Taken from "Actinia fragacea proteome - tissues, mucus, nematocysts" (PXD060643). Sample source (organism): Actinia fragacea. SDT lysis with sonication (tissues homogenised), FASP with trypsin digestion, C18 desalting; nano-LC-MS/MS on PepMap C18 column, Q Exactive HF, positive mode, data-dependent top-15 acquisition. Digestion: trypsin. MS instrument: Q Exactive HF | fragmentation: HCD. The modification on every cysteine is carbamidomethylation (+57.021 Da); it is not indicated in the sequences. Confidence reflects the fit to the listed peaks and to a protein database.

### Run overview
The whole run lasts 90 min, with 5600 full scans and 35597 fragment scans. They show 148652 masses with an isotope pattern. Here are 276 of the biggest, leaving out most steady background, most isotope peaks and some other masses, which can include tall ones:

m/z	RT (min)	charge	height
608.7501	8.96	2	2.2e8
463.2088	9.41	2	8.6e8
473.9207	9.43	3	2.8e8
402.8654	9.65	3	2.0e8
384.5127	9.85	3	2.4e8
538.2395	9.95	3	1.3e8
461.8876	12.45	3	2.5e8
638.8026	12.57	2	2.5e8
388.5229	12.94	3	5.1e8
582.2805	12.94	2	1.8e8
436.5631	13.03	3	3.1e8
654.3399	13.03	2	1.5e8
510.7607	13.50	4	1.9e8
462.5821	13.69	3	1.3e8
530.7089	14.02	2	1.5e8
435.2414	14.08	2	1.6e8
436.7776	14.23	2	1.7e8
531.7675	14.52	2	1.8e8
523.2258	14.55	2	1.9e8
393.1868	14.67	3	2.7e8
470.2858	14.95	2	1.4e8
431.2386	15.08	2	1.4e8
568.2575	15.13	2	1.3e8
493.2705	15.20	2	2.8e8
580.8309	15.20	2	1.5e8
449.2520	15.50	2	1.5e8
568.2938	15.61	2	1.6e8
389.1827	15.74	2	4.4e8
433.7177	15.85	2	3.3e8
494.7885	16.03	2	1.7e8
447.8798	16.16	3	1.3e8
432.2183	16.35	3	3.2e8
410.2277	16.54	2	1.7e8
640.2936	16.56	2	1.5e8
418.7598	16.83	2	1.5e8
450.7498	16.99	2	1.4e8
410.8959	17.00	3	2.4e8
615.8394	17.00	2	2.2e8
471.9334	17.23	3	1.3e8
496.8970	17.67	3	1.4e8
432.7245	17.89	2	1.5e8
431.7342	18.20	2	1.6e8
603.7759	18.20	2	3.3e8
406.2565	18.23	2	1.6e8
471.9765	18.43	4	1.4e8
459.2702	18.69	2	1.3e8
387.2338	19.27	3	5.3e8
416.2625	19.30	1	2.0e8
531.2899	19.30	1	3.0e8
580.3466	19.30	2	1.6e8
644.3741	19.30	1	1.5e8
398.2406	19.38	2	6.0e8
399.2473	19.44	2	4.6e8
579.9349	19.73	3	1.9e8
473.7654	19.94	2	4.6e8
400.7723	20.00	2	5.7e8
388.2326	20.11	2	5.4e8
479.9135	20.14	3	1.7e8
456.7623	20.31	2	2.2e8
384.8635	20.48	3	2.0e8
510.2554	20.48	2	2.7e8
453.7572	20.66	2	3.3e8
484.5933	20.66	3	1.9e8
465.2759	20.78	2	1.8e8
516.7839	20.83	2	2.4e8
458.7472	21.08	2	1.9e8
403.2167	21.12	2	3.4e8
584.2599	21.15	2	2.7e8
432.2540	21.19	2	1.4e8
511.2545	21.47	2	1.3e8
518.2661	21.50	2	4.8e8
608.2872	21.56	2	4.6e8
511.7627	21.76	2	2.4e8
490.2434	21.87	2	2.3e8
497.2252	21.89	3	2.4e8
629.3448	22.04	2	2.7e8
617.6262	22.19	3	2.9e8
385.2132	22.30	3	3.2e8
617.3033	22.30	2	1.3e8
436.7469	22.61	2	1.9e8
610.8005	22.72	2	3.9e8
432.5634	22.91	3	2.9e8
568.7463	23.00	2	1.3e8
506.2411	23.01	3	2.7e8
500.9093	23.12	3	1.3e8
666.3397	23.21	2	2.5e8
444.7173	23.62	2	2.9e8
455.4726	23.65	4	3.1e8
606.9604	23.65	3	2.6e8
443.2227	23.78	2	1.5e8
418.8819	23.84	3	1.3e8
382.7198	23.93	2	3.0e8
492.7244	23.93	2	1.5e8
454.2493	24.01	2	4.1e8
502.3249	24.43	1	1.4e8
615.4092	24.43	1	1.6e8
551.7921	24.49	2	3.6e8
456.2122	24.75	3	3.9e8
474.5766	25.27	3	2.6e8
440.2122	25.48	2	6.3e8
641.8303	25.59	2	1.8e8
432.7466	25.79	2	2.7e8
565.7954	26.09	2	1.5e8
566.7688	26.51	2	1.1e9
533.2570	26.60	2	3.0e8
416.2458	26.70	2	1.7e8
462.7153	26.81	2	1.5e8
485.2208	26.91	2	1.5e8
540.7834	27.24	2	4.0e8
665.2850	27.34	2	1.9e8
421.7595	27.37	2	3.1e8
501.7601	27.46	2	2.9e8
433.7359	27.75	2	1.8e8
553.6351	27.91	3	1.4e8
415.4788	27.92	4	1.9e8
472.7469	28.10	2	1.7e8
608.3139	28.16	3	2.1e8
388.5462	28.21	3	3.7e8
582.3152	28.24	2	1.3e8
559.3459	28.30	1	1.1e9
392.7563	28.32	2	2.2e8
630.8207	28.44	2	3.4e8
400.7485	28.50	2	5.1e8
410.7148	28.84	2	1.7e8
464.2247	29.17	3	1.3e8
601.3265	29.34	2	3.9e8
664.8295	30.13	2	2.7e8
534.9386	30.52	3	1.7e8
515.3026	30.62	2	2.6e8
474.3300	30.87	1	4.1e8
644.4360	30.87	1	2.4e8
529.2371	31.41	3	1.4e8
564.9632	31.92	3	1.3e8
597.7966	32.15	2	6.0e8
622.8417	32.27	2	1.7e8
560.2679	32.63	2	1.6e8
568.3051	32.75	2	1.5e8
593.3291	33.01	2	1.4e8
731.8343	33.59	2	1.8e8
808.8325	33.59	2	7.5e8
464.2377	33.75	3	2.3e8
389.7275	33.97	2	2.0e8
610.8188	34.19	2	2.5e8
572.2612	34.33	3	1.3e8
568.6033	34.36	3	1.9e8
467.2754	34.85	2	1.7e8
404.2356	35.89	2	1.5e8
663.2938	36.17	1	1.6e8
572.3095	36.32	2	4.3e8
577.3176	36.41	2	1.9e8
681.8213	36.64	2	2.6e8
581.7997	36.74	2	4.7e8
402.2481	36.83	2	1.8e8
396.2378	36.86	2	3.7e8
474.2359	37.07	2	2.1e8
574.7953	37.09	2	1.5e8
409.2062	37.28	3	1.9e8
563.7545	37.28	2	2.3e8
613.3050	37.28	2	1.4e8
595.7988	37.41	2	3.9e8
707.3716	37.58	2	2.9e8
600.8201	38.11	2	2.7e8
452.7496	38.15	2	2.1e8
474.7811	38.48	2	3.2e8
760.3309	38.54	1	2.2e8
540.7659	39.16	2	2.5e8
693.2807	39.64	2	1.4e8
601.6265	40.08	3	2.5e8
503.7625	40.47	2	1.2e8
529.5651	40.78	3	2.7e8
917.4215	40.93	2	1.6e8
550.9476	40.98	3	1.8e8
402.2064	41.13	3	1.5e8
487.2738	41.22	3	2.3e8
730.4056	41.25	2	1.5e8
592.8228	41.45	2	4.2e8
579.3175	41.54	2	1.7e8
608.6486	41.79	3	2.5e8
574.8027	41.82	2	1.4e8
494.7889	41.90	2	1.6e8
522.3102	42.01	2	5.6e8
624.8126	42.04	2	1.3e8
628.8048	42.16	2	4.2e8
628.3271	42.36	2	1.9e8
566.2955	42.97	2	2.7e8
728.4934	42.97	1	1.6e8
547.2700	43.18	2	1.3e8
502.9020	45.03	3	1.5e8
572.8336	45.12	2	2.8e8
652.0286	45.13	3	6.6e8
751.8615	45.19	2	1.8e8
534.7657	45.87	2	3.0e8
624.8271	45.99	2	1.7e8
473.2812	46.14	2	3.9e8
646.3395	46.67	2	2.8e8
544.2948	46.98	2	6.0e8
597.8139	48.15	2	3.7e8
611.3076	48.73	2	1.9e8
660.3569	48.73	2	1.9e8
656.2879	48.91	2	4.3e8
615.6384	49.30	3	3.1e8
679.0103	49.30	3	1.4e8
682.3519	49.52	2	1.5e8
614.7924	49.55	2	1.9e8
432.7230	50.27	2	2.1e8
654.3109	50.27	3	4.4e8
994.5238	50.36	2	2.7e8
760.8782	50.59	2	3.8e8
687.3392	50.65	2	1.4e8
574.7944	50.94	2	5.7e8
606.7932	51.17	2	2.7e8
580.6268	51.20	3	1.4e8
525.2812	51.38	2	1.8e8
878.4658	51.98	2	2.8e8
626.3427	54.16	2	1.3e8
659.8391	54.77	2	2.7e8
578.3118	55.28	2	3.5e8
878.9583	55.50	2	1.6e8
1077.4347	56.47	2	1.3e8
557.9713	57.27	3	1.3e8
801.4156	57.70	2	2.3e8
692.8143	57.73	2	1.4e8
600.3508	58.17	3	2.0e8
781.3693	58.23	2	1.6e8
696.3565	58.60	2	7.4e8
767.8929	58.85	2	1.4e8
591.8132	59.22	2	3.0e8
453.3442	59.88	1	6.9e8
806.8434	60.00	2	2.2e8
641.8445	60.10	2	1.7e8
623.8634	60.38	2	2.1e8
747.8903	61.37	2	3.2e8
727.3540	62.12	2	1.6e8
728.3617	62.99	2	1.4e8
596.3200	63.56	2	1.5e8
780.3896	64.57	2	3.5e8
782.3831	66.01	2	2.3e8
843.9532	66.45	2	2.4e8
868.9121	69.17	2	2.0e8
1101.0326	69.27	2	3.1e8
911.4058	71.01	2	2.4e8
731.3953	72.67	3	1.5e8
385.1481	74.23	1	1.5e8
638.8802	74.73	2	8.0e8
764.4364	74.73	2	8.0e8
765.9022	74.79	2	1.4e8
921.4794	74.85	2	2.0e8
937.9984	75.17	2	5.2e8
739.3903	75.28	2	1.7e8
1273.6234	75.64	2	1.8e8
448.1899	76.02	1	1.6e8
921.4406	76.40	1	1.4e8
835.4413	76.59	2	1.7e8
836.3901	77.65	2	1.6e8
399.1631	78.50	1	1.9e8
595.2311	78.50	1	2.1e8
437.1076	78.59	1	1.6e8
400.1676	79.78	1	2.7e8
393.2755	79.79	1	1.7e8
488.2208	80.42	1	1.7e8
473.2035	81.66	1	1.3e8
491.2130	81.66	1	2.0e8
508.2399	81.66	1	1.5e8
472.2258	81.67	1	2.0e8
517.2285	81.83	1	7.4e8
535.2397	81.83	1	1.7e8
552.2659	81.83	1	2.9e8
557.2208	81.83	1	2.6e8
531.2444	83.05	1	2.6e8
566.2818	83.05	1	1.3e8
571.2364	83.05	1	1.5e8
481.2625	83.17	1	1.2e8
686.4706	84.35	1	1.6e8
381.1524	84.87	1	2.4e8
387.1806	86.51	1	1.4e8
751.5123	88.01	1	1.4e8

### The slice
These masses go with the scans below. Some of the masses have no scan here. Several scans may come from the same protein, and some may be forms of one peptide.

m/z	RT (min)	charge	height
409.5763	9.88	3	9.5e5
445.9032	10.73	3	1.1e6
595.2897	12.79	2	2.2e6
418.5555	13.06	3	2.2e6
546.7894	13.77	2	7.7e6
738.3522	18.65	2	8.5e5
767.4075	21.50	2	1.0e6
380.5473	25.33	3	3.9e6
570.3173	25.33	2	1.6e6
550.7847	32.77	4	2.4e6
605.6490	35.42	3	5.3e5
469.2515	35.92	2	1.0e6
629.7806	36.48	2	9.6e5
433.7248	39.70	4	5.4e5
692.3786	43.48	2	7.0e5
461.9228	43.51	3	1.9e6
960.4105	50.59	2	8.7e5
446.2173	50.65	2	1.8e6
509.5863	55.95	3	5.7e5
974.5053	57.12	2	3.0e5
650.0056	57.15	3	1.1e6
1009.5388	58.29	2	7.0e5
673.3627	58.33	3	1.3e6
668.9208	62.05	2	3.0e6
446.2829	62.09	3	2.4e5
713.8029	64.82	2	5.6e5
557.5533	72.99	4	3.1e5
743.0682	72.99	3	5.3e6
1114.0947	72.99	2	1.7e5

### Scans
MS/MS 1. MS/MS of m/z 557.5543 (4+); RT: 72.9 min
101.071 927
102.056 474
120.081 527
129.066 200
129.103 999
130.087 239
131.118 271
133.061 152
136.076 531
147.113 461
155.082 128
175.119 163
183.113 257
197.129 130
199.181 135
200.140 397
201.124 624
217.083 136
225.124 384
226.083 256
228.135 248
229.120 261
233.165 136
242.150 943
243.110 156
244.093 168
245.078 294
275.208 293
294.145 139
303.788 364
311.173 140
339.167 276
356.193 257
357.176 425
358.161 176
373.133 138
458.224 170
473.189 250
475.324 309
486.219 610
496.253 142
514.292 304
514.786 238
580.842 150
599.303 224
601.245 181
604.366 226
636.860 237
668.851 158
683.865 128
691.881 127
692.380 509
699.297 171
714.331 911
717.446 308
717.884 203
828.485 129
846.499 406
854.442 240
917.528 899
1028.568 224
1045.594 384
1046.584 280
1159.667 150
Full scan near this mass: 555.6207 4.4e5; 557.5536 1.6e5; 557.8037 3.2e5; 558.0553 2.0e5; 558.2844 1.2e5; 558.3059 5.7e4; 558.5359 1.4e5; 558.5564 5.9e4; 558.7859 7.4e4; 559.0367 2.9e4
Hits:
* LQDEIDIQNLQAELESLKK (0.99)
From: Major antigen-like (LOC116302483, A0A6P8IMP2, Actinia tenebrosa)
Peaks accounted for: immonium Q (101.071) | immonium E (102.056) | y1-H2O (129.103) | y1-NH3 (130.087) | y1 (147.113) | SL-H2O internal (183.113) | NL-CO internal (200.140) | SL internal (201.124) | ES internal (217.083) | b2-NH3 (225.124) | NL internal (228.135) | ID internal (229.120) | b2 (242.150) | QN internal (243.110) | QD internal (244.093) | DE internal (245.078) | y2 (275.208) | b3-H2O (339.167) | IQN internal (356.193) | b3 (357.176) | DEI internal (358.161) | QDE internal (373.133) | a4 (458.224) | DEID internal (473.189) | y4 (475.324) | b4 (486.219) | y9-H2O++ (514.292) | y9-NH3++ (514.786) | b5 (599.303) | y5 (604.366) | y11++ (636.860) | y12-H2O++ (691.881) | y12-NH3++ (692.380) | b6 (714.331) | y6 (717.446) | y7-H2O (828.485) | y7 (846.499) | y8 (917.528) | y9-NH3 (1028.568) | y9 (1045.594)

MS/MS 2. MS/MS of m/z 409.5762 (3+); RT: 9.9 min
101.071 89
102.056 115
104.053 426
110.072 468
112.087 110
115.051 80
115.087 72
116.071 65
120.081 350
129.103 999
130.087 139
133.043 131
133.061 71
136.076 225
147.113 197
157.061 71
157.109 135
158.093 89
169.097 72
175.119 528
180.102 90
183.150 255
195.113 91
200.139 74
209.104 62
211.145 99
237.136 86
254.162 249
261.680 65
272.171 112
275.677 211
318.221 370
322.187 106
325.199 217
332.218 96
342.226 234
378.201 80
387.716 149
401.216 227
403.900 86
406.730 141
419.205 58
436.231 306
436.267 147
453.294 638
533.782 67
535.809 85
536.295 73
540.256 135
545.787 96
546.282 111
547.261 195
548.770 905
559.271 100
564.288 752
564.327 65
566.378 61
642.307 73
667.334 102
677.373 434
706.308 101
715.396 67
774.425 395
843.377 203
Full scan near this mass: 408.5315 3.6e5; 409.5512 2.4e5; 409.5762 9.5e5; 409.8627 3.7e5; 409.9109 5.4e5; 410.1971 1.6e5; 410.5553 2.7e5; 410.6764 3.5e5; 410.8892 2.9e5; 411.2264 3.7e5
Hits:
* RPAKPLQNFR (0.99)
From: Utrophin-like isoform X1 (LOC116303924, A0A6P8IRC9, Actinia tenebrosa)
Peaks accounted for: immonium Q (101.071) | immonium R-NH3 (112.087) | immonium F (120.081) | y1-H2O (157.109) | y1-NH3 (158.093) | PA internal (169.097) | y1 (175.119) | PL-CO internal (183.150) | AK internal (200.139) | PL internal (211.145) | b2-NH3 (237.136) | b2 (254.162) | b5++ (275.677) | y2 (322.187) | b3 (325.199) | b6++ (332.218) | y6++ (387.716) | parent-NH3+++ (403.900) | y3-NH3 (419.205) | y3 (436.231) | b4-NH3 (436.267) | b4 (453.294) | y9++ (535.809) | y4-H2O (546.282) | y4-NH3 (547.261) | y4 (564.288) | y5 (677.373) | y6 (774.425)

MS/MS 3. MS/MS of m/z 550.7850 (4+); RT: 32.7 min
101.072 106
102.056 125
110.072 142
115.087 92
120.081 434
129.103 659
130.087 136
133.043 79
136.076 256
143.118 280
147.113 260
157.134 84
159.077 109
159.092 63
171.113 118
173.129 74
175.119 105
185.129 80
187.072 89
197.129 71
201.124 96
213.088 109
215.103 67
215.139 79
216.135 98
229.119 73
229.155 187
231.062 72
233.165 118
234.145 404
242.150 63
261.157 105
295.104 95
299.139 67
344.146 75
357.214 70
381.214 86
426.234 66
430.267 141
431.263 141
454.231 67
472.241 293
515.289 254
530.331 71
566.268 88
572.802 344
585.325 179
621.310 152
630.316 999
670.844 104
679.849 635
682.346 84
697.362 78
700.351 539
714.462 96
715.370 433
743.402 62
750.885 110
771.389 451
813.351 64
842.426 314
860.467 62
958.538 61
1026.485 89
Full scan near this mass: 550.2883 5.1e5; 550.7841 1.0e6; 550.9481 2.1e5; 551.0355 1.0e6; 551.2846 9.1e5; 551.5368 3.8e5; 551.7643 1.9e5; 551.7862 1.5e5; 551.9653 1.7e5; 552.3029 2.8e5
Hits:
* KLDDLDAAVDDAEDRKPVSK (0.99)
From: Utrophin-like isoform X1 (LOC116303924, A0A6P8IRC9, Actinia tenebrosa)
Peaks accounted for: immonium E (102.056) | y1-H2O (129.103) | y1-NH3 (130.087) | AV-CO internal (143.118) | y1 (147.113) | DA-CO internal (159.077) | AV internal (171.113) | DA internal (187.072) | PV internal (197.129) | LD-CO internal (201.124) | VD internal (215.103) | y2-H2O (216.135) | LD internal (229.119) | DD internal (231.062) | y2 (234.145) | AAV internal (242.150) | LDD internal (344.146) | b3 (357.214) | y4 (430.267) | b4-H2O (454.231) | b4 (472.241) | y9++ (515.289) | y10++ (572.802) | b5 (585.325) | y11-H2O++ (621.310) | y11++ (630.316) | y12-H2O++ (670.844) | y12++ (679.849) | b6-H2O (682.346) | b6 (700.351) | y6 (714.462) | y13++ (715.370) | y14++ (750.885) | b7 (771.389) | b8 (842.426) | y8 (958.538)

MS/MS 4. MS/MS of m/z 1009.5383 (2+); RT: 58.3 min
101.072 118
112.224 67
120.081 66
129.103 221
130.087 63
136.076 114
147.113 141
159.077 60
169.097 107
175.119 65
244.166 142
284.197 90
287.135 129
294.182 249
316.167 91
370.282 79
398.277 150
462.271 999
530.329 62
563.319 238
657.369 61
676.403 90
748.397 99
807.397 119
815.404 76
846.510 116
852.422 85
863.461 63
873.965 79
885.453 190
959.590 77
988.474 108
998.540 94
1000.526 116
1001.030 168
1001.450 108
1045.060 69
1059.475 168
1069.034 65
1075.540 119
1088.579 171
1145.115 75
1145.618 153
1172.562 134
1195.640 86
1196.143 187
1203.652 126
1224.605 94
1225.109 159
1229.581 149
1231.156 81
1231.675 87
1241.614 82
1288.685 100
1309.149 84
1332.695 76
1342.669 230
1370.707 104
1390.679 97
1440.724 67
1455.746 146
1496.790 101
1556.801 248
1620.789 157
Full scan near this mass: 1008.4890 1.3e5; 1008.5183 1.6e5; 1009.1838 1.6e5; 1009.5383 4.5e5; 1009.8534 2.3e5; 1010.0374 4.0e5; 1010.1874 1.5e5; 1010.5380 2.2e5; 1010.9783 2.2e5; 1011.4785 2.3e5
Hits:
* KGLVCQEEDIGLLTPAFK (0.99)
From: Biliverdin reductase A-like (LOC116290024, A0A6P8HCP8, Actinia tenebrosa)
Peaks accounted for: immonium Q (101.072) | immonium F (120.081) | y1-H2O (129.103) | y1-NH3 (130.087) | y1 (147.113) | b2-NH3 (169.097) | IGL internal (284.197) | y2 (294.182) | PAF internal (316.167) | a4 (370.282) | b4 (398.277) | y4 (462.271) | y5 (563.319) | y6 (676.403) | b7 (815.404) | y8 (846.510) | y9 (959.590) | parent-H2O++ (1000.526) | parent-NH3++ (1001.030) | b9 (1059.475) | b10 (1172.562) | y11 (1203.652) | b11 (1229.581) | y12 (1332.695) | b12 (1342.669) | b13 (1455.746) | b14 (1556.801) | y14 (1620.789)

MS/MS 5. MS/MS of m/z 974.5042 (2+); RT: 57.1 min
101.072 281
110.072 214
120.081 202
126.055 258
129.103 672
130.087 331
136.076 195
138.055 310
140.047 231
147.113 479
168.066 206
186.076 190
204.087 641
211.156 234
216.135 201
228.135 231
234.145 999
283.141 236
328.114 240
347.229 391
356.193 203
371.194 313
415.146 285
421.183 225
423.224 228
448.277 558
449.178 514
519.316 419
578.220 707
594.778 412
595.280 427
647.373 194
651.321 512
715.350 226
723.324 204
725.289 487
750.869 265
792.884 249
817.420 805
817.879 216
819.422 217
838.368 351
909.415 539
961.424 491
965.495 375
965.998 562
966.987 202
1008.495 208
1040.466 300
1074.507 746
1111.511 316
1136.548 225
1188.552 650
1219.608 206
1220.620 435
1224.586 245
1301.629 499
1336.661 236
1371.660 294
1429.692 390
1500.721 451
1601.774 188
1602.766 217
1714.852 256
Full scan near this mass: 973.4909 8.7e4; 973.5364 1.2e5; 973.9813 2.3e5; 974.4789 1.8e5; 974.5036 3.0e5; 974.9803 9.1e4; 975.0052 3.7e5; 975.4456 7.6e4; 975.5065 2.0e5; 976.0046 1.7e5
Hits:
* NAMLRDEMINLQATISK (0.99)
From: Major antigen-like (LOC116302483, A0A6P8IMP2, Actinia tenebrosa)
Peaks accounted for: immonium Q (101.072) | y1-H2O (129.103) | y1-NH3 (130.087) | y1 (147.113) | y2-H2O (216.135) | IN internal (228.135) | y2 (234.145) | y3 (347.229) | NLQ internal (356.193) | y4 (448.277) | y5 (519.316) | b10++ (594.778) | b10++ iso1 (595.280) | y6 (647.373) | b11++ (651.321) | b12++ (715.350) | b13++ (750.869) | b14-NH3++ (792.884) | b8 (961.424) | parent-H2O++ (965.495) | parent-NH3++ (965.998) | b9 (1074.507) | b10 (1188.552) | b11 (1301.629) | b12 (1429.692) | b13 (1500.721) | b14 (1601.774) | b14 iso1 (1602.766) | b15 (1714.852)

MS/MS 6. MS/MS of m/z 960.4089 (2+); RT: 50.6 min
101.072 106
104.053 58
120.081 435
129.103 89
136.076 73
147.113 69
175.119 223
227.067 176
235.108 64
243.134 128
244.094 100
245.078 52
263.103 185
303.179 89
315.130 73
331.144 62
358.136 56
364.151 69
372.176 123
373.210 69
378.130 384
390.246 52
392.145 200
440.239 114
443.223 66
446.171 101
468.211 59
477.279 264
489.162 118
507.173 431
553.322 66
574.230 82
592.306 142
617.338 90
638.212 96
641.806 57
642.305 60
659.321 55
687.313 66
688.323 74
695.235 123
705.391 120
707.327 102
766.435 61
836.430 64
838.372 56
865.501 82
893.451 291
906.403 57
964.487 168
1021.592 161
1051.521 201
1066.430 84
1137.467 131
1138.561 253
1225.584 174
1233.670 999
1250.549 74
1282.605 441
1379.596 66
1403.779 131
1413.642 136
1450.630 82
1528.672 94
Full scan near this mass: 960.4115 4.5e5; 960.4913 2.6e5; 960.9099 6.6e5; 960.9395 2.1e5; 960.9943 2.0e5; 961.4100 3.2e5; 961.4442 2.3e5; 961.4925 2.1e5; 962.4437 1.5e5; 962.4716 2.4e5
Hits:
* (ac)-SDFDMGSSSAGMLDSSKR (0.99)
From: Mitochondrial import inner membrane translocase subunit (LOC116303944, A0A6P8IT84, Actinia tenebrosa)
Peaks accounted for: immonium M (104.053) | immonium F (120.081) | y1 (175.119) | b2-H2O (227.067) | DF-CO internal (235.108) | b2 (245.078) | DF internal (263.103) | a3 (364.151) | DFD internal (378.130) | y3 (390.246) | b3 (392.145) | y4 (477.279) | b4-H2O (489.162) | b4 (507.173) | y5 (592.306) | b5 (638.212) | y13++ (641.806) | y13++ iso1 (642.305) | b6 (695.235) | y6 (705.391) | y14++ (707.327) | y7 (836.430) | y16++ (838.372) | y8 (893.451) | y9 (964.487) | y10 (1051.521) | y11 (1138.561) | y12 (1225.584) | y13 (1282.605) | y14 (1413.642) | y15 (1528.672)
Probable co-eluting peptide: LEEVAELACSMSNNPEK (2+), giving y1 (147.113) | b2 (243.134) | b3 (372.176) | y3 (373.210) | y6 (688.323) | y8 (906.403) | y9 (1066.430) | y10 (1137.467) | y11 (1250.549) | y12 (1379.596) | y13 (1450.630)

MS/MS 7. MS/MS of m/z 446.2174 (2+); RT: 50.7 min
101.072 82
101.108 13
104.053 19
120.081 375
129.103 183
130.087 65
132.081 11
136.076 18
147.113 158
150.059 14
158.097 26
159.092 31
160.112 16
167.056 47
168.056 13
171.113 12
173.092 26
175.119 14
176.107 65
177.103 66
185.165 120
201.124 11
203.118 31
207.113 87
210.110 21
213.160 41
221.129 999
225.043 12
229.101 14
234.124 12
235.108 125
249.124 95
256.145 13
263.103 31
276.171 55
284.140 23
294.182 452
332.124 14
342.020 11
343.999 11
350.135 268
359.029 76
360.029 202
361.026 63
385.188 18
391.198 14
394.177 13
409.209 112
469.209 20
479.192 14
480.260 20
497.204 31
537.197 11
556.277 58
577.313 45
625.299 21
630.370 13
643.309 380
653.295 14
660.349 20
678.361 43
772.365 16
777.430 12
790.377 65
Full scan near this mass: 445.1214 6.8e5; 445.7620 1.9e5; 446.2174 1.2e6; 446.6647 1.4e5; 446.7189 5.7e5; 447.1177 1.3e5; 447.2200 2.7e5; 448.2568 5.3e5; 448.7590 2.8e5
Hits:
* TFSFDFK (0.99)
From: Biliverdin reductase A-like (LOC116290024, A0A6P8HCP8, Actinia tenebrosa)
Peaks accounted for: immonium K (101.108) | immonium F (120.081) | y1-H2O (129.103) | y1-NH3 (130.087) | y1 (147.113) | FS-CO internal (207.113) | a2 (221.129) | FS internal (235.108) | b2 (249.124) | FD internal (263.103) | y2-H2O (276.171) | y2 (294.182) | SFD-H2O internal (332.124) | SFD internal (350.135) | y3-H2O (391.198) | y3 (409.209) | FSFD internal (497.204) | y4 (556.277) | y5-H2O (625.299) | y5 (643.309) | y6-H2O (772.365) | y6 (790.377)

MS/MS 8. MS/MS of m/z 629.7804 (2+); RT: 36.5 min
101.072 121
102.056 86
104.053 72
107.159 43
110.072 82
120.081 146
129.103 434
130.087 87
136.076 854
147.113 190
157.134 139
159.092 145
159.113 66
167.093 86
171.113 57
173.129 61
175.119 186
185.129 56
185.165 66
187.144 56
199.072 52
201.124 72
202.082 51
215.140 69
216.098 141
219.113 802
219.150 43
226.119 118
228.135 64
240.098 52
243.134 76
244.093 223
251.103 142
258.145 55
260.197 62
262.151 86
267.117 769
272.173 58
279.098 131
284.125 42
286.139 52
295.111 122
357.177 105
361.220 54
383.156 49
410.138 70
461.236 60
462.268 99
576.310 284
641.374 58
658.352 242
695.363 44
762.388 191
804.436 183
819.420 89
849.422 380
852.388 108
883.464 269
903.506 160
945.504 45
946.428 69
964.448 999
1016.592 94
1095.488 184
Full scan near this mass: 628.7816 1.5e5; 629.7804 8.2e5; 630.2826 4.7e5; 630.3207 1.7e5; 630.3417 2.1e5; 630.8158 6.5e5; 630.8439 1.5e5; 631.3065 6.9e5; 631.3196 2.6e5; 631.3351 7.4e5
Hits:
* YMDSWNTVSR (0.99)
From: Mitochondrial import inner membrane translocase subunit (LOC116303944, A0A6P8IT84, Actinia tenebrosa)
Peaks accounted for: immonium M (104.053) | immonium Y (136.076) | immonium W (159.092) | TV-CO internal (173.129) | y1 (175.119) | TV internal (201.124) | NT internal (216.098) | y2 (262.151) | a2 (267.117) | b2 (295.111) | y3 (361.220) | b3 (410.138) | y4 (462.268) | y5 (576.310) | y6 (762.388) | y7 (849.422) | y8 (964.448) | y9 (1095.488)

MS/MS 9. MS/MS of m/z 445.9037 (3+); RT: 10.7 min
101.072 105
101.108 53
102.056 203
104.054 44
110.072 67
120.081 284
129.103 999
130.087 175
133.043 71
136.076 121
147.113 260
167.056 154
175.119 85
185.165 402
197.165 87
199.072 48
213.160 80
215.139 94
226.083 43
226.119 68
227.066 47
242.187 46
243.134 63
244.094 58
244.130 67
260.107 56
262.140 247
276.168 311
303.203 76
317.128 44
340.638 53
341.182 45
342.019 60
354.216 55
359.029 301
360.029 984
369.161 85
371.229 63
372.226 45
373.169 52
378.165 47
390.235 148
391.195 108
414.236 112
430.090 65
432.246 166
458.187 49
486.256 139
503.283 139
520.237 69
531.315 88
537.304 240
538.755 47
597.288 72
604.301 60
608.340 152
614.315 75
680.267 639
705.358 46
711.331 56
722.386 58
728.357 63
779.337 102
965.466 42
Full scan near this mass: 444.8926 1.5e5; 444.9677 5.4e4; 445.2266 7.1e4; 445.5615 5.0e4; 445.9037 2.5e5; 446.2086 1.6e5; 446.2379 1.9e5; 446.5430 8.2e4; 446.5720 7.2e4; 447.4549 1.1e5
Hits:
* KLEDQNAFKDK (0.99)
From: Major antigen-like (LOC116302483, A0A6P8IMP2, Actinia tenebrosa)
Peaks accounted for: immonium Q (101.072) | a1 (101.108) | immonium E (102.056) | immonium F (120.081) | y1-H2O (129.103) | y1-NH3 (130.087) | y1 (147.113) | b2 (242.187) | y2-H2O (244.130) | y2 (262.140) | b3 (371.229) | y3-H2O (372.226) | y3 (390.235) | b7-H2O++ (391.195) | b4 (486.256) | y4 (537.304) | y9-H2O++ (538.755) | b5-NH3 (597.288) | y10++ (604.301) | y5 (608.340) | b5 (614.315) | y6-NH3 (705.358) | b6-NH3 (711.331) | y6 (722.386) | b6 (728.357) | y8 (965.466)

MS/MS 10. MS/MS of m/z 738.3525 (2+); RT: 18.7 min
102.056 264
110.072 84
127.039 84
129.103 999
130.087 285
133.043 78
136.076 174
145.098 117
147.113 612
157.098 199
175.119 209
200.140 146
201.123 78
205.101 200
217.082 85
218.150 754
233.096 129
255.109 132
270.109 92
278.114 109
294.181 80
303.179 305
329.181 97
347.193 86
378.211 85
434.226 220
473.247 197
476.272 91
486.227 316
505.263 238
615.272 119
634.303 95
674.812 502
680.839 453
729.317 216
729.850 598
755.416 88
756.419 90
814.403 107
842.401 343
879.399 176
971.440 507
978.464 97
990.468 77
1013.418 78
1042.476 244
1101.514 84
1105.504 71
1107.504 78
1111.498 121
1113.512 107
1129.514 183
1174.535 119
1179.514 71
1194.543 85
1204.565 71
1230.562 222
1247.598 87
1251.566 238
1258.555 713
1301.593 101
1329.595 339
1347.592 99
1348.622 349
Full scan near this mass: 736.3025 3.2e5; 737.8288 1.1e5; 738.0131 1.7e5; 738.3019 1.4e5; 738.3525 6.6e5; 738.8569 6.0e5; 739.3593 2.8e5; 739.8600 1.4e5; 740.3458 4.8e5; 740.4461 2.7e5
Hits:
* DRVDENIEASEAK (0.99)
From: Major antigen-like (LOC116302483, A0A6P8IMP2, Actinia tenebrosa)
Peaks accounted for: immonium E (102.056) | y1-H2O (129.103) | y1-NH3 (130.087) | y1 (147.113) | y2-H2O (200.140) | y2-NH3 (201.123) | SE internal (217.082) | y2 (218.150) | b2-NH3 (255.109) | y3-H2O (329.181) | y3 (347.193) | y4 (434.226) | b4 (486.227) | y5 (505.263) | b5 (615.272) | y6 (634.303) | y12++ (680.839) | b6 (729.317) | a7 (814.403) | b7 (842.401) | b8 (971.440) | y9 (990.468) | b9 (1042.476) | a10 (1101.514) | y10 (1105.504) | b10-H2O (1111.498) | b10 (1129.514) | y11 (1204.565) | a11 (1230.562) | b11 (1258.555) | a12 (1301.593) | b12 (1329.595)
Probable co-eluting peptide: KPGSEVNM(ox)TVDAGR (2+), giving y1 (175.119) | y3 (303.179) | y8 (879.399) | y9 (978.464) | y10 (1107.504) | b11 (1174.535) | y11 (1194.543) | y12 (1251.566) | y13 (1348.622)

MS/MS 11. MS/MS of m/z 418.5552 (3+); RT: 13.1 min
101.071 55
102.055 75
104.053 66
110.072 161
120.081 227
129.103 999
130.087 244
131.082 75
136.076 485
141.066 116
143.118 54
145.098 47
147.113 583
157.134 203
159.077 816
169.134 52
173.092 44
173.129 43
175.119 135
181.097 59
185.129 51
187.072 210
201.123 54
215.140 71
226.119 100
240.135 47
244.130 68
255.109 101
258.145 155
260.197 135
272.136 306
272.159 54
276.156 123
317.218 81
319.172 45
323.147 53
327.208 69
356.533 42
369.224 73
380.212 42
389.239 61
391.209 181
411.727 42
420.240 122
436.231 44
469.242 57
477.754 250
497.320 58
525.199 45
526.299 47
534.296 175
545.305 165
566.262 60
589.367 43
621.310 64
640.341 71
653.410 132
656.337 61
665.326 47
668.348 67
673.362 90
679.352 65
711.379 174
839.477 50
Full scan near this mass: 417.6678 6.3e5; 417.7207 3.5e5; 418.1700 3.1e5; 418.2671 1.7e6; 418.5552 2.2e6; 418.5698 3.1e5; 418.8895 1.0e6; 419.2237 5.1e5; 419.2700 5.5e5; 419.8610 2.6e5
Hits:
* DALDKANHIEK (0.99)
From: Major antigen-like (LOC116302483, A0A6P8IMP2, Actinia tenebrosa)
Peaks accounted for: immonium E (102.055) | immonium H (110.072) | y1-H2O (129.103) | y1-NH3 (130.087) | y1 (147.113) | a2 (159.077) | b2 (187.072) | y2-H2O (258.145) | a3 (272.159) | y2 (276.156) | ANH internal (323.147) | y9+++ (356.533) | y10+++ (380.212) | y3 (389.239) | y7-NH3++ (411.727) | y7++ (420.240) | ANHI internal (436.231) | y8-NH3++ (469.242) | y8++ (477.754) | y4 (526.299) | y9++ (534.296) | y5 (640.341) | y6 (711.379) | y7 (839.477)

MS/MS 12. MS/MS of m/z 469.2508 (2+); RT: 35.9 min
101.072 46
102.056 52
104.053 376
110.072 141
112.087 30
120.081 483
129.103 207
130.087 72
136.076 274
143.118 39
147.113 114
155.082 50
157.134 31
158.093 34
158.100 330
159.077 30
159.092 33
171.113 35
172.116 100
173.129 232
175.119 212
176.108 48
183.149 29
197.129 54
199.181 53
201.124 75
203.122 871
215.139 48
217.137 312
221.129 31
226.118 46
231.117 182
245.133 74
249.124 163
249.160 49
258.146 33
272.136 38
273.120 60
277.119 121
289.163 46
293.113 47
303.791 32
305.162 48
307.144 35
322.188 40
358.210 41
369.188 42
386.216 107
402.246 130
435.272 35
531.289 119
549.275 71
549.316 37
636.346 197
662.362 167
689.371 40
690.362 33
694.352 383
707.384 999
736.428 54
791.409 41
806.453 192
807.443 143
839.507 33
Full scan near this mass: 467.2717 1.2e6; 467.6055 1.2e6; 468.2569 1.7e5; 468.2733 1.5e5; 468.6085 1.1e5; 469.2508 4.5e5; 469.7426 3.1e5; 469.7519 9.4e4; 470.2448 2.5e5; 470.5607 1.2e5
Hits:
* MVASNIFR (0.99)
From: Serine/threonine protein phosphatase 2A regulatory subunit (LOC116288369, A0A6P8HEK3, Actinia tenebrosa)
Peaks accounted for: immonium M (104.053) | immonium R-NH3 (112.087) | immonium F (120.081) | VA-CO internal (143.118) | y1-NH3 (158.093) | AS internal (159.077) | VA internal (171.113) | y1 (175.119) | a2 (203.122) | b2 (231.117) | VAS internal (258.146) | ASN internal (273.120) | y2-NH3 (305.162) | y2 (322.188) | y3 (435.272) | y4 (549.316) | y5 (636.346) | y6-H2O (689.371) | y6-NH3 (690.362) | y6 (707.384) | y7 (806.453)

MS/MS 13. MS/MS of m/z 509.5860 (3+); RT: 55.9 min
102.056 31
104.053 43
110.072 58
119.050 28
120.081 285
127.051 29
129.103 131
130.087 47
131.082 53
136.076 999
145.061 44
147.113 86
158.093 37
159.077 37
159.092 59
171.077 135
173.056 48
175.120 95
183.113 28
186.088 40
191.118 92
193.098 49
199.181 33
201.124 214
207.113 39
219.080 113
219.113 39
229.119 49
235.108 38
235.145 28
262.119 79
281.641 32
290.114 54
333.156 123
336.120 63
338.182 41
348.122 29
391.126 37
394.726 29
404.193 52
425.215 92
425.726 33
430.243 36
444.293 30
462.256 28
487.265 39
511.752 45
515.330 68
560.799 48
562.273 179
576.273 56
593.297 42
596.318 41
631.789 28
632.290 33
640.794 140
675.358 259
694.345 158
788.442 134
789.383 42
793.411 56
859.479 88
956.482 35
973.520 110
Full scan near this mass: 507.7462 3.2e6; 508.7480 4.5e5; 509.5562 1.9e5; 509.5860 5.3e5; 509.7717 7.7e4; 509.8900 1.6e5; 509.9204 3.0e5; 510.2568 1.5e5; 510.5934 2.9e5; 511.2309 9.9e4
Hits: unidentified

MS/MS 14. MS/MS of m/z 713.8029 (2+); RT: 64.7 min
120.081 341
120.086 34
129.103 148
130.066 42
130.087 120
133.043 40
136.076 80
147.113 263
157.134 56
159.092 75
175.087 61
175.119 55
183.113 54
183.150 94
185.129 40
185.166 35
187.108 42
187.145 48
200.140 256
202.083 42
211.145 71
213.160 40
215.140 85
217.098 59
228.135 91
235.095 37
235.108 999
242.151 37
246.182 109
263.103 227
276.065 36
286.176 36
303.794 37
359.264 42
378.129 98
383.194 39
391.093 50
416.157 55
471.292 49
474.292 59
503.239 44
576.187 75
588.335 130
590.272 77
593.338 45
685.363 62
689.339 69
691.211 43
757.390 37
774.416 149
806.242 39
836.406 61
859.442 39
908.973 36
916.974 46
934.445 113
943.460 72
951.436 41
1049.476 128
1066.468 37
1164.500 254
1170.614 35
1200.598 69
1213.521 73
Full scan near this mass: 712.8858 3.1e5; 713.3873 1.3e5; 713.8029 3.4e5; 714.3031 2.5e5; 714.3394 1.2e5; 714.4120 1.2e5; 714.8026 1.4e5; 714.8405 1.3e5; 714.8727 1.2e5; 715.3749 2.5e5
Hits:
* DFDDCWNDIVK (0.99)
From: Utrophin-like isoform X1 (LOC116303924, A0A6P8IRC9, Actinia tenebrosa)
Peaks accounted for: immonium F (120.081) | y1-H2O (129.103) | y1-NH3 (130.087) | immonium C(cam) (133.043) | y1 (147.113) | immonium W (159.092) | IV-CO internal (185.166) | IV internal (213.160) | a2 (235.108) | y2 (246.182) | b2 (263.103) | DC internal (276.065) | y3 (359.264) | b3 (378.129) | DDC internal (391.093) | WND internal (416.157) | y4 (474.292) | DCWN internal (576.187) | y5 (588.335) | y6-NH3 (757.390) | y6 (774.416) | y7 (934.445) | y8 (1049.476) | y9 (1164.500)

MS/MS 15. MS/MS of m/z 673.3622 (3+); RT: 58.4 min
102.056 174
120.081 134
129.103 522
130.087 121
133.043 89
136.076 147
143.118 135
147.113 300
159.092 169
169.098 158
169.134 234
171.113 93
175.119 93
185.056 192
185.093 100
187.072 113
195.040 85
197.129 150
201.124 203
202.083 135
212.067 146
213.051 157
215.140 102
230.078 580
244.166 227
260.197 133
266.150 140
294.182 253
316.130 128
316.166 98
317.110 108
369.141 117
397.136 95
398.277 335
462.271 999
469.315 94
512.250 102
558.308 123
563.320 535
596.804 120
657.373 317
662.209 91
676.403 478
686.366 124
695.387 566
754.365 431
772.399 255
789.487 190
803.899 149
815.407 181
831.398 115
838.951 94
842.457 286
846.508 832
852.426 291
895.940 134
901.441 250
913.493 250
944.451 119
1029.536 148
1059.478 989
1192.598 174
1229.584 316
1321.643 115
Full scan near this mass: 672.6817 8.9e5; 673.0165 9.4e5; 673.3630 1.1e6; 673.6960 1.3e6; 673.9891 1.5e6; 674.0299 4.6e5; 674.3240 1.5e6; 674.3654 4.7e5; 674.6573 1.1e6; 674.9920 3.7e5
The same neutral mass as scan 4, in a different charge state and at about the same time. The peaks in common include scan 4's b9, b11, y1, y2, y4, y5, y6 and y8.
Hits:
* KGLVCQEEDIGLLTPAFK (0.99)
From: Biliverdin reductase A-like (LOC116290024, A0A6P8HCP8, Actinia tenebrosa)
Peaks accounted for: immonium E (102.056) | immonium F (120.081) | y1-H2O (129.103) | y1-NH3 (130.087) | immonium C(cam) (133.043) | GL-CO internal (143.118) | y1 (147.113) | b2-NH3 (169.098) | GL internal (171.113) | LT-H2O internal (197.129) | LT internal (215.140) | y2 (294.182) | PAF internal (316.166) | b4 (398.277) | y4 (462.271) | b5 (558.308) | y5 (563.320) | y6 (676.403) | b6 (686.366) | y7 (789.487) | b7 (815.407) | y8 (846.508) | b8 (944.451) | b9 (1059.478) | b11 (1229.584)

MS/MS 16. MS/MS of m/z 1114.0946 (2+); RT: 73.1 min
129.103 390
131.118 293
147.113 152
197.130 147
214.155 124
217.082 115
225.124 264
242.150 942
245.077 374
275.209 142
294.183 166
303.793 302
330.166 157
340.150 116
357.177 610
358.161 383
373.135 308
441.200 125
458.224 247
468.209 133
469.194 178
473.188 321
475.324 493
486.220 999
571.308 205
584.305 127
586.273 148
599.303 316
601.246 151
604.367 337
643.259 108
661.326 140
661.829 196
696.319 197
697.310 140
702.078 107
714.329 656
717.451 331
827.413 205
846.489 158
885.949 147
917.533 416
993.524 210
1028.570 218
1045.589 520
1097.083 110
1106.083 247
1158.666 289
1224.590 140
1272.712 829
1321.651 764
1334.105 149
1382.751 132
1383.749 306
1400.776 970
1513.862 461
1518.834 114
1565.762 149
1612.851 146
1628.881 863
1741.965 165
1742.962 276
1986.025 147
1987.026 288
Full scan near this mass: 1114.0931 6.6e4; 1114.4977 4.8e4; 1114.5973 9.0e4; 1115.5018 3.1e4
Same neutral mass as scan 1, at another charge and at about the same time. Recurring here: scan 1's y1, y2, y4, y5, y6, y7, y8 and y9.
Hits:
* LQDEIDIQNLQAELESLKK (0.99)
From: Major antigen-like (LOC116302483, A0A6P8IMP2, Actinia tenebrosa)
Peaks accounted for: y1-H2O (129.103) | y1 (147.113) | a2 (214.155) | ES internal (217.082) | b2-NH3 (225.124) | b2 (242.150) | DE internal (245.077) | y2 (275.209) | LES internal (330.166) | b3-NH3 (340.150) | b3 (357.177) | DEI internal (358.161) | QDE internal (373.135) | a4 (458.224) | b4-H2O (468.209) | b4-NH3 (469.194) | DEID internal (473.188) | y4 (475.324) | b4 (486.220) | a5 (571.308) | b5 (599.303) | y5 (604.367) | b6-H2O (696.319) | b6-NH3 (697.310) | b6 (714.329) | y6 (717.451) | b7 (827.413) | y7 (846.489) | y8 (917.533) | y17++ (993.524) | y9-NH3 (1028.570) | y9 (1045.589) | y10 (1158.666) | y11 (1272.712) | y12-H2O (1382.751) | y12-NH3 (1383.749) | y12 (1400.776) | y13 (1513.862) | y14 (1628.881) | y15 (1741.965) | y15 iso1 (1742.962) | y17 (1986.025) | y17 iso1 (1987.026)

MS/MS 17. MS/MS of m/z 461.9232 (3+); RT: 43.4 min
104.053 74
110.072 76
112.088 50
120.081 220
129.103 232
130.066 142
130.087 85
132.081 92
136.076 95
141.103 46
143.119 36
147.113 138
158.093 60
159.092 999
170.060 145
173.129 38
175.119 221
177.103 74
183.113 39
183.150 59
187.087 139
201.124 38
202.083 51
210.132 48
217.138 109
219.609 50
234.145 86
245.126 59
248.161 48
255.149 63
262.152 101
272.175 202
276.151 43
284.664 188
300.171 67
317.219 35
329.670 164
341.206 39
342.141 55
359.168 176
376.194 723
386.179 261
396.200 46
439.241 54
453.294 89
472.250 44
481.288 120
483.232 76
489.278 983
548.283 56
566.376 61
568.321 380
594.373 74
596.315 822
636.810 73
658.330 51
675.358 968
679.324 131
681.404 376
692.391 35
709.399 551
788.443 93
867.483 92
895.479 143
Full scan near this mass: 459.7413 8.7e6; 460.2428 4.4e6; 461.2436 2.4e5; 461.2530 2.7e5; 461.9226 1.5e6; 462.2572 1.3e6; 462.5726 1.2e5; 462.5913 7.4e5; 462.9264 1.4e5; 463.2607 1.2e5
Hits:
* DNRPIIWINSR (0.99)
From: Biliverdin reductase A-like (LOC116290024, A0A6P8HCP8, Actinia tenebrosa)
Peaks accounted for: immonium R-NH3 (112.088) | y1-NH3 (158.093) | immonium W (159.092) | y1 (175.119) | a2 (202.083) | y2-NH3 (245.126) | y2 (262.152) | IW-CO internal (272.175) | IW internal (300.171) | y5-NH3++ (329.670) | y3-NH3 (359.168) | y3 (376.194) | b3 (386.179) | b7-H2O++ (439.241) | y4-NH3 (472.250) | NRPI internal (481.288) | b4 (483.232) | y4 (489.278) | a5 (568.321) | b5 (596.315) | y5-NH3 (658.330) | y5 (675.358) | a6 (681.404) | b6 (709.399) | y6 (788.443) | a7 (867.483) | b7 (895.479)

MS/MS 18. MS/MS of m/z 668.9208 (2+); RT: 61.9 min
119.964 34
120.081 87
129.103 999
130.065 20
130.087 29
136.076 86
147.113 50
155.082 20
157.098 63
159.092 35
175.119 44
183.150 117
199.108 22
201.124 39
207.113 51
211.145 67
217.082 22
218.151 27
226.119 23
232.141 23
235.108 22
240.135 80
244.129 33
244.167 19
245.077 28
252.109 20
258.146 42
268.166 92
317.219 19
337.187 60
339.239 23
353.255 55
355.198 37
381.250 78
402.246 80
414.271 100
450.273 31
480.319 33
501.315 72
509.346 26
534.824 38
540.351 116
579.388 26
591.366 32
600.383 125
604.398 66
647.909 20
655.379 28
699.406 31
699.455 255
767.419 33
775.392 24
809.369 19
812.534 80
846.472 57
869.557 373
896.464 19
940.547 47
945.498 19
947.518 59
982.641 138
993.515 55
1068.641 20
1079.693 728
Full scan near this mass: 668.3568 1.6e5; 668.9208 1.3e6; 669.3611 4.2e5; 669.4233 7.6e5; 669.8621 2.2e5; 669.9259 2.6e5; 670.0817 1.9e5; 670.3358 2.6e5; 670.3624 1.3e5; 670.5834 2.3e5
Hits:
* (ac)-SKPLGIVVVGLGR (0.99)
From: Biliverdin reductase A-like (LOC116290024, A0A6P8HCP8, Actinia tenebrosa)
Peaks accounted for: y1 (175.119) | PL-CO internal (183.150) | PL internal (211.145) | y2 (232.141) | b2-H2O (240.135) | b2 (258.146) | PLG internal (268.166) | b3-H2O (337.187) | KPL internal (339.239) | b3 (355.198) | PLGI internal (381.250) | y4 (402.246) | b4-H2O (450.273) | PLGIV internal (480.319) | y5 (501.315) | y11++ (540.351) | PLGIVV internal (579.388) | y6 (600.383) | y12++ (604.398) | y7 (699.455) | y8 (812.534) | y9 (869.557) | y10 (982.641) | y11 (1079.693)
Probable co-eluting peptide: GVSFTFGPDIVAK (2+), giving y1 (147.113) | b2 (157.098) | y2 (218.151) | b3 (244.129) | y3 (317.219) | y7 (699.406) | y8 (846.472) | y9 (947.518)

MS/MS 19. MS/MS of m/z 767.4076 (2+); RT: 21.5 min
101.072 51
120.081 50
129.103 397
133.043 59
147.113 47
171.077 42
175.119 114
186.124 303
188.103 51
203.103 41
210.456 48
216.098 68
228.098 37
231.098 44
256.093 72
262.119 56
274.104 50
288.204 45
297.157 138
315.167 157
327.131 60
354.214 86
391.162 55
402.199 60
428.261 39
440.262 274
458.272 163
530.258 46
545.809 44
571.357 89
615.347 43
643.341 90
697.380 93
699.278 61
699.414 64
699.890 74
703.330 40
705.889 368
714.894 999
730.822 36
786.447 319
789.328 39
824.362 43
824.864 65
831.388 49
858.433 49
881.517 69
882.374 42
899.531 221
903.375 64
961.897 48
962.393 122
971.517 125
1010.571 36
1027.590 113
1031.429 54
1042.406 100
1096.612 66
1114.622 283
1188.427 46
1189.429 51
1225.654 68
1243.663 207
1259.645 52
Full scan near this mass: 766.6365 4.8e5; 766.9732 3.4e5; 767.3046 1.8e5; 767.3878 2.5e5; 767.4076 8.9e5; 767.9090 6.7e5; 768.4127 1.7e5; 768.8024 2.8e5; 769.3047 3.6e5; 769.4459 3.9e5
Hits: none found

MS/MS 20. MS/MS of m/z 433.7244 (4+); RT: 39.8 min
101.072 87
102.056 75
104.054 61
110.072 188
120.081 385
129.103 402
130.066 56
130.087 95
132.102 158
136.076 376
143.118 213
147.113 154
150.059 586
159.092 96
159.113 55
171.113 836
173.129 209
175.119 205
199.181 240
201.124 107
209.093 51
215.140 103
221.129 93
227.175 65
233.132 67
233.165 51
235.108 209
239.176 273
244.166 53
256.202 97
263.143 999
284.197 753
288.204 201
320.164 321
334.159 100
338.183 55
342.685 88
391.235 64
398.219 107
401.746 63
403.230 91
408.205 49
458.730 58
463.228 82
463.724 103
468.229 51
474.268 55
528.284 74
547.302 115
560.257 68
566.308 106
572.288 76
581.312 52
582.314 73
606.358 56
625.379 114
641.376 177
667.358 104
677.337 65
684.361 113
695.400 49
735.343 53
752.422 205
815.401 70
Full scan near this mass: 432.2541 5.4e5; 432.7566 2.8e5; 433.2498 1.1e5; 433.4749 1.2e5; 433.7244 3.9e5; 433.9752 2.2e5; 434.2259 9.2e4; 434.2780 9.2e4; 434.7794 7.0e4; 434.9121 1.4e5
Hits:
* DFKPTSLQMHQMLR (0.90)
From: Uncharacterized protein LOC116292464 (LOC116292464, A0A6P8HL40, Actinia tenebrosa)
Peaks accounted for: immonium Q (101.072) | immonium M (104.054) | immonium H (110.072) | immonium F (120.081) | y1 (175.119) | a2 (235.108) | y2 (288.204) | y5++ (342.685) | y6++ (408.205) | y7-NH3++ (463.724) | y4 (547.302) | y9++ (572.288) | y5 (684.361) | y6 (815.401)

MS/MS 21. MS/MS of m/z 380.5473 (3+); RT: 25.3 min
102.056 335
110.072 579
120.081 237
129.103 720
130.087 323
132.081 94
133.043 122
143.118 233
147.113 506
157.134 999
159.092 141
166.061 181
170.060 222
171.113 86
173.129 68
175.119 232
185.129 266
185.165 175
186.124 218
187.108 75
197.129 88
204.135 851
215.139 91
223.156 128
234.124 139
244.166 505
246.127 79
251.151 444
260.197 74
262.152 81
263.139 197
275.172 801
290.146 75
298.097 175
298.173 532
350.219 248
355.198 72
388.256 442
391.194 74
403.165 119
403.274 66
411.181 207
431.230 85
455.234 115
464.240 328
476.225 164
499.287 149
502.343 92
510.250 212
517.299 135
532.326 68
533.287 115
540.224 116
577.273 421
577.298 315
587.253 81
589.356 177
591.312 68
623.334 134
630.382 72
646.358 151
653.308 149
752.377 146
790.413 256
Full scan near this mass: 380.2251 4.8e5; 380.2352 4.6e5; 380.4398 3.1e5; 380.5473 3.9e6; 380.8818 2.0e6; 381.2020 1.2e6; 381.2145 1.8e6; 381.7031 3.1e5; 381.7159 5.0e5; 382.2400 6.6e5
Hits:
* VLHCLELAGK (0.99)
From: Biliverdin reductase A-like (LOC116290024, A0A6P8HCP8, Actinia tenebrosa)
Peaks accounted for: immonium E (102.056) | immonium H (110.072) | y1-H2O (129.103) | y1-NH3 (130.087) | immonium C(cam) (133.043) | y1 (147.113) | a2 (185.165) | y2-H2O (186.124) | y2-NH3 (187.108) | y2 (204.135) | y3 (275.172) | b3 (350.219) | y4 (388.256) | CLE internal (403.165) | LHC internal (411.181) | y8-H2O++ (455.234) | y8++ (464.240) | y5-H2O (499.287) | b4 (510.250) | y5 (517.299) | HCLE internal (540.224) | b5 (623.334) | y6 (630.382) | b6 (752.377) | y7 (790.413)

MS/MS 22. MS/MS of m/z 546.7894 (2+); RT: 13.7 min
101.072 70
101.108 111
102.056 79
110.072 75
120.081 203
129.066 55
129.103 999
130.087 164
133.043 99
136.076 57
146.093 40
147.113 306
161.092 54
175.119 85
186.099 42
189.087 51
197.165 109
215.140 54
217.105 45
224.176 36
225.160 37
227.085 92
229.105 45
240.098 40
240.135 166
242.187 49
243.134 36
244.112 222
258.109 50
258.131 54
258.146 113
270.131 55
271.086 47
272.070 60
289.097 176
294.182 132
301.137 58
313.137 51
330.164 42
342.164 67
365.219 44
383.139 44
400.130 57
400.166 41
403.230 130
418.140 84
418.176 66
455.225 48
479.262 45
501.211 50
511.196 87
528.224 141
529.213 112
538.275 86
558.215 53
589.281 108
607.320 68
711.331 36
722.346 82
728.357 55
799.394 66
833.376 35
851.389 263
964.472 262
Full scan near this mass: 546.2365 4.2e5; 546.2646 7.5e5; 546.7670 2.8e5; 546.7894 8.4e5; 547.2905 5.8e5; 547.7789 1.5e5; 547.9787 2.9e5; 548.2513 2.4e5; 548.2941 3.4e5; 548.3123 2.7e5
Compared with scan 9, this peptide measures about 243.13 Da lighter. Shared peaks include scan 9's b2, b6 and y1. Moved by the same mass: that scan's y4 to 294.182 (y2 here), y5 to 365.219 (y3 here), y6 to 479.262 (y4 here), y8 to 722.346 (y6 here).
Hits:
* KLEDQNAFK (0.99)
From: Major antigen-like (LOC116302483, A0A6P8IMP2, Actinia tenebrosa)
Peaks accounted for: immonium Q (101.072) | a1 (101.108) | immonium E (102.056) | immonium F (120.081) | y1-H2O (129.103) | y1-NH3 (130.087) | y1 (147.113) | b2-H2O (224.176) | b2-NH3 (225.160) | y4++ (240.135) | b2 (242.187) | y2 (294.182) | y3 (365.219) | y4 (479.262) | parent-NH3++ (538.275) | y5 (607.320) | b6-NH3 (711.331) | y6 (722.346) | b6 (728.357) | b7 (799.394) | y7-H2O (833.376) | y7 (851.389) | y8 (964.472)

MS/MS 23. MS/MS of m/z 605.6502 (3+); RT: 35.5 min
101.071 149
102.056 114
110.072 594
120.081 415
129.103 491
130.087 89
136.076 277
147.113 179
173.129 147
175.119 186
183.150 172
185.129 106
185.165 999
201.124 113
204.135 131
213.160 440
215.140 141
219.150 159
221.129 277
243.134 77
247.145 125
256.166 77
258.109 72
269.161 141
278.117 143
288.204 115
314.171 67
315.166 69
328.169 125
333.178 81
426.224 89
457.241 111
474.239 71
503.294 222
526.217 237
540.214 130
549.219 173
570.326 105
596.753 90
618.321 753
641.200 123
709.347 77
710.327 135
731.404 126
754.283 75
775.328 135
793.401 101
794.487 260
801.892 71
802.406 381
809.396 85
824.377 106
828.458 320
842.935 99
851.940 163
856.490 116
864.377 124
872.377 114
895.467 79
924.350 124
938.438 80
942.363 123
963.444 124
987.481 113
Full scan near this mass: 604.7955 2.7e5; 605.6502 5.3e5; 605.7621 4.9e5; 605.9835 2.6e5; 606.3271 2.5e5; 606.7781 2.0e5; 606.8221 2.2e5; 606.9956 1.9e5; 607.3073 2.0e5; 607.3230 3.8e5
Hits:
* IVLDKCEEPIN(deam)GAVTR (0.90)
From: Fibrillin-2-like (LOC116300762, A0A6P8IFT4, Actinia tenebrosa)
Peaks accounted for: immonium E (102.056) | y1 (175.119) | a2 (185.165) | b2 (213.160) | y5 (503.294) | y6 (618.321) | y7 (731.404) | y14++ (801.892) | y8 (828.458) | b8 (987.481)

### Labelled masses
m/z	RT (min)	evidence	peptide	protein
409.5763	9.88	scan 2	RPAKPLQNFR	Utrophin-like isoform X1 (A0A6P8IRC9)
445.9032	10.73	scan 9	KLEDQNAFKDK	Major antigen-like (A0A6P8IMP2)
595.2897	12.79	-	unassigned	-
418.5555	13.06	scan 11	DALDKANHIEK	Major antigen-like (A0A6P8IMP2)
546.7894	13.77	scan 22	KLEDQNAFK	Major antigen-like (A0A6P8IMP2)
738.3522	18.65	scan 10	DRVDENIEASEAK	Major antigen-like (A0A6P8IMP2)
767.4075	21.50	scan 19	unassigned	-
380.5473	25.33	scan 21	VLHCLELAGK	Biliverdin reductase A-like (A0A6P8HCP8)
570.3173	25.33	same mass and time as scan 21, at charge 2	VLHCLELAGK	Biliverdin reductase A-like (A0A6P8HCP8)
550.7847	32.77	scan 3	KLDDLDAAVDDAEDRKPVSK	Utrophin-like isoform X1 (A0A6P8IRC9)
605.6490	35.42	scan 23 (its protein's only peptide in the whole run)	IVLDKCEEPIN(deam)GAVTR	Fibrillin-2-like (A0A6P8IFT4) (rests on one peptide)
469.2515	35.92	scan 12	MVASNIFR	Serine/threonine protein phosphatase 2A regulatory subunit (A0A6P8HEK3)
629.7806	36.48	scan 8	YMDSWNTVSR	Mitochondrial import inner membrane translocase subunit (A0A6P8IT84)
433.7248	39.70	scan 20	DFKPTSLQMHQMLR	Uncharacterized protein LOC116292464 (A0A6P8HL40)
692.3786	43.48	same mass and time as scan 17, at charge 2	DNRPIIWINSR	Biliverdin reductase A-like (A0A6P8HCP8)
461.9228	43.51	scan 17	DNRPIIWINSR	Biliverdin reductase A-like (A0A6P8HCP8)
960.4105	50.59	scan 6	(ac)-SDFDMGSSSAGMLDSSKR	Mitochondrial import inner membrane translocase subunit (A0A6P8IT84)
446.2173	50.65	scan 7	TFSFDFK	Biliverdin reductase A-like (A0A6P8HCP8)
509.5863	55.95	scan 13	unassigned	-
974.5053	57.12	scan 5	NAMLRDEMINLQATISK	Major antigen-like (A0A6P8IMP2)
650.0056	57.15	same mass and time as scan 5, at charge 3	NAMLRDEMINLQATISK	Major antigen-like (A0A6P8IMP2)
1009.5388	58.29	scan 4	KGLVCQEEDIGLLTPAFK	Biliverdin reductase A-like (A0A6P8HCP8)
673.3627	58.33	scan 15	KGLVCQEEDIGLLTPAFK	Biliverdin reductase A-like (A0A6P8HCP8)
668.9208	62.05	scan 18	(ac)-SKPLGIVVVGLGR	Biliverdin reductase A-like (A0A6P8HCP8)
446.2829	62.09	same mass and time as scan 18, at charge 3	(ac)-SKPLGIVVVGLGR	Biliverdin reductase A-like (A0A6P8HCP8)
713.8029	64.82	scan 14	DFDDCWNDIVK	Utrophin-like isoform X1 (A0A6P8IRC9)
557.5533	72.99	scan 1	LQDEIDIQNLQAELESLKK	Major antigen-like (A0A6P8IMP2)
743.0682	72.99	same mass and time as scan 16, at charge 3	LQDEIDIQNLQAELESLKK	Major antigen-like (A0A6P8IMP2)
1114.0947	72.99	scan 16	LQDEIDIQNLQAELESLKK	Major antigen-like (A0A6P8IMP2)

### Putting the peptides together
- Scans 1, 5, 9, 10, 11, 16 and 22: 6 peptides of Major antigen-like (LOC116302483, A0A6P8IMP2, Actinia tenebrosa). These scans cover residues 2606-2622, 2678-2688, 2728-2738, 2744-2762 and 2950-2962 of its 3012 residues.
- Scans 2, 3 and 14: 3 peptides of Utrophin-like isoform X1 (LOC116303924, A0A6P8IRC9, Actinia tenebrosa). These scans cover residues 5-14, 319-338 and 612-622 of its 762 residues.
- Scans 4, 7, 15, 17, 18 and 21: 5 peptides of Biliverdin reductase A-like (LOC116290024, A0A6P8HCP8, Actinia tenebrosa). These scans cover residues 2-14, 112-129, 209-219, 226-232 and 295-304 of its 313 residues.
- Scans 6 and 8: 2 peptides of Mitochondrial import inner membrane translocase subunit (LOC116303944, A0A6P8IT84, Actinia tenebrosa). These scans cover residues 2-19 and 73-82 of its 96 residues.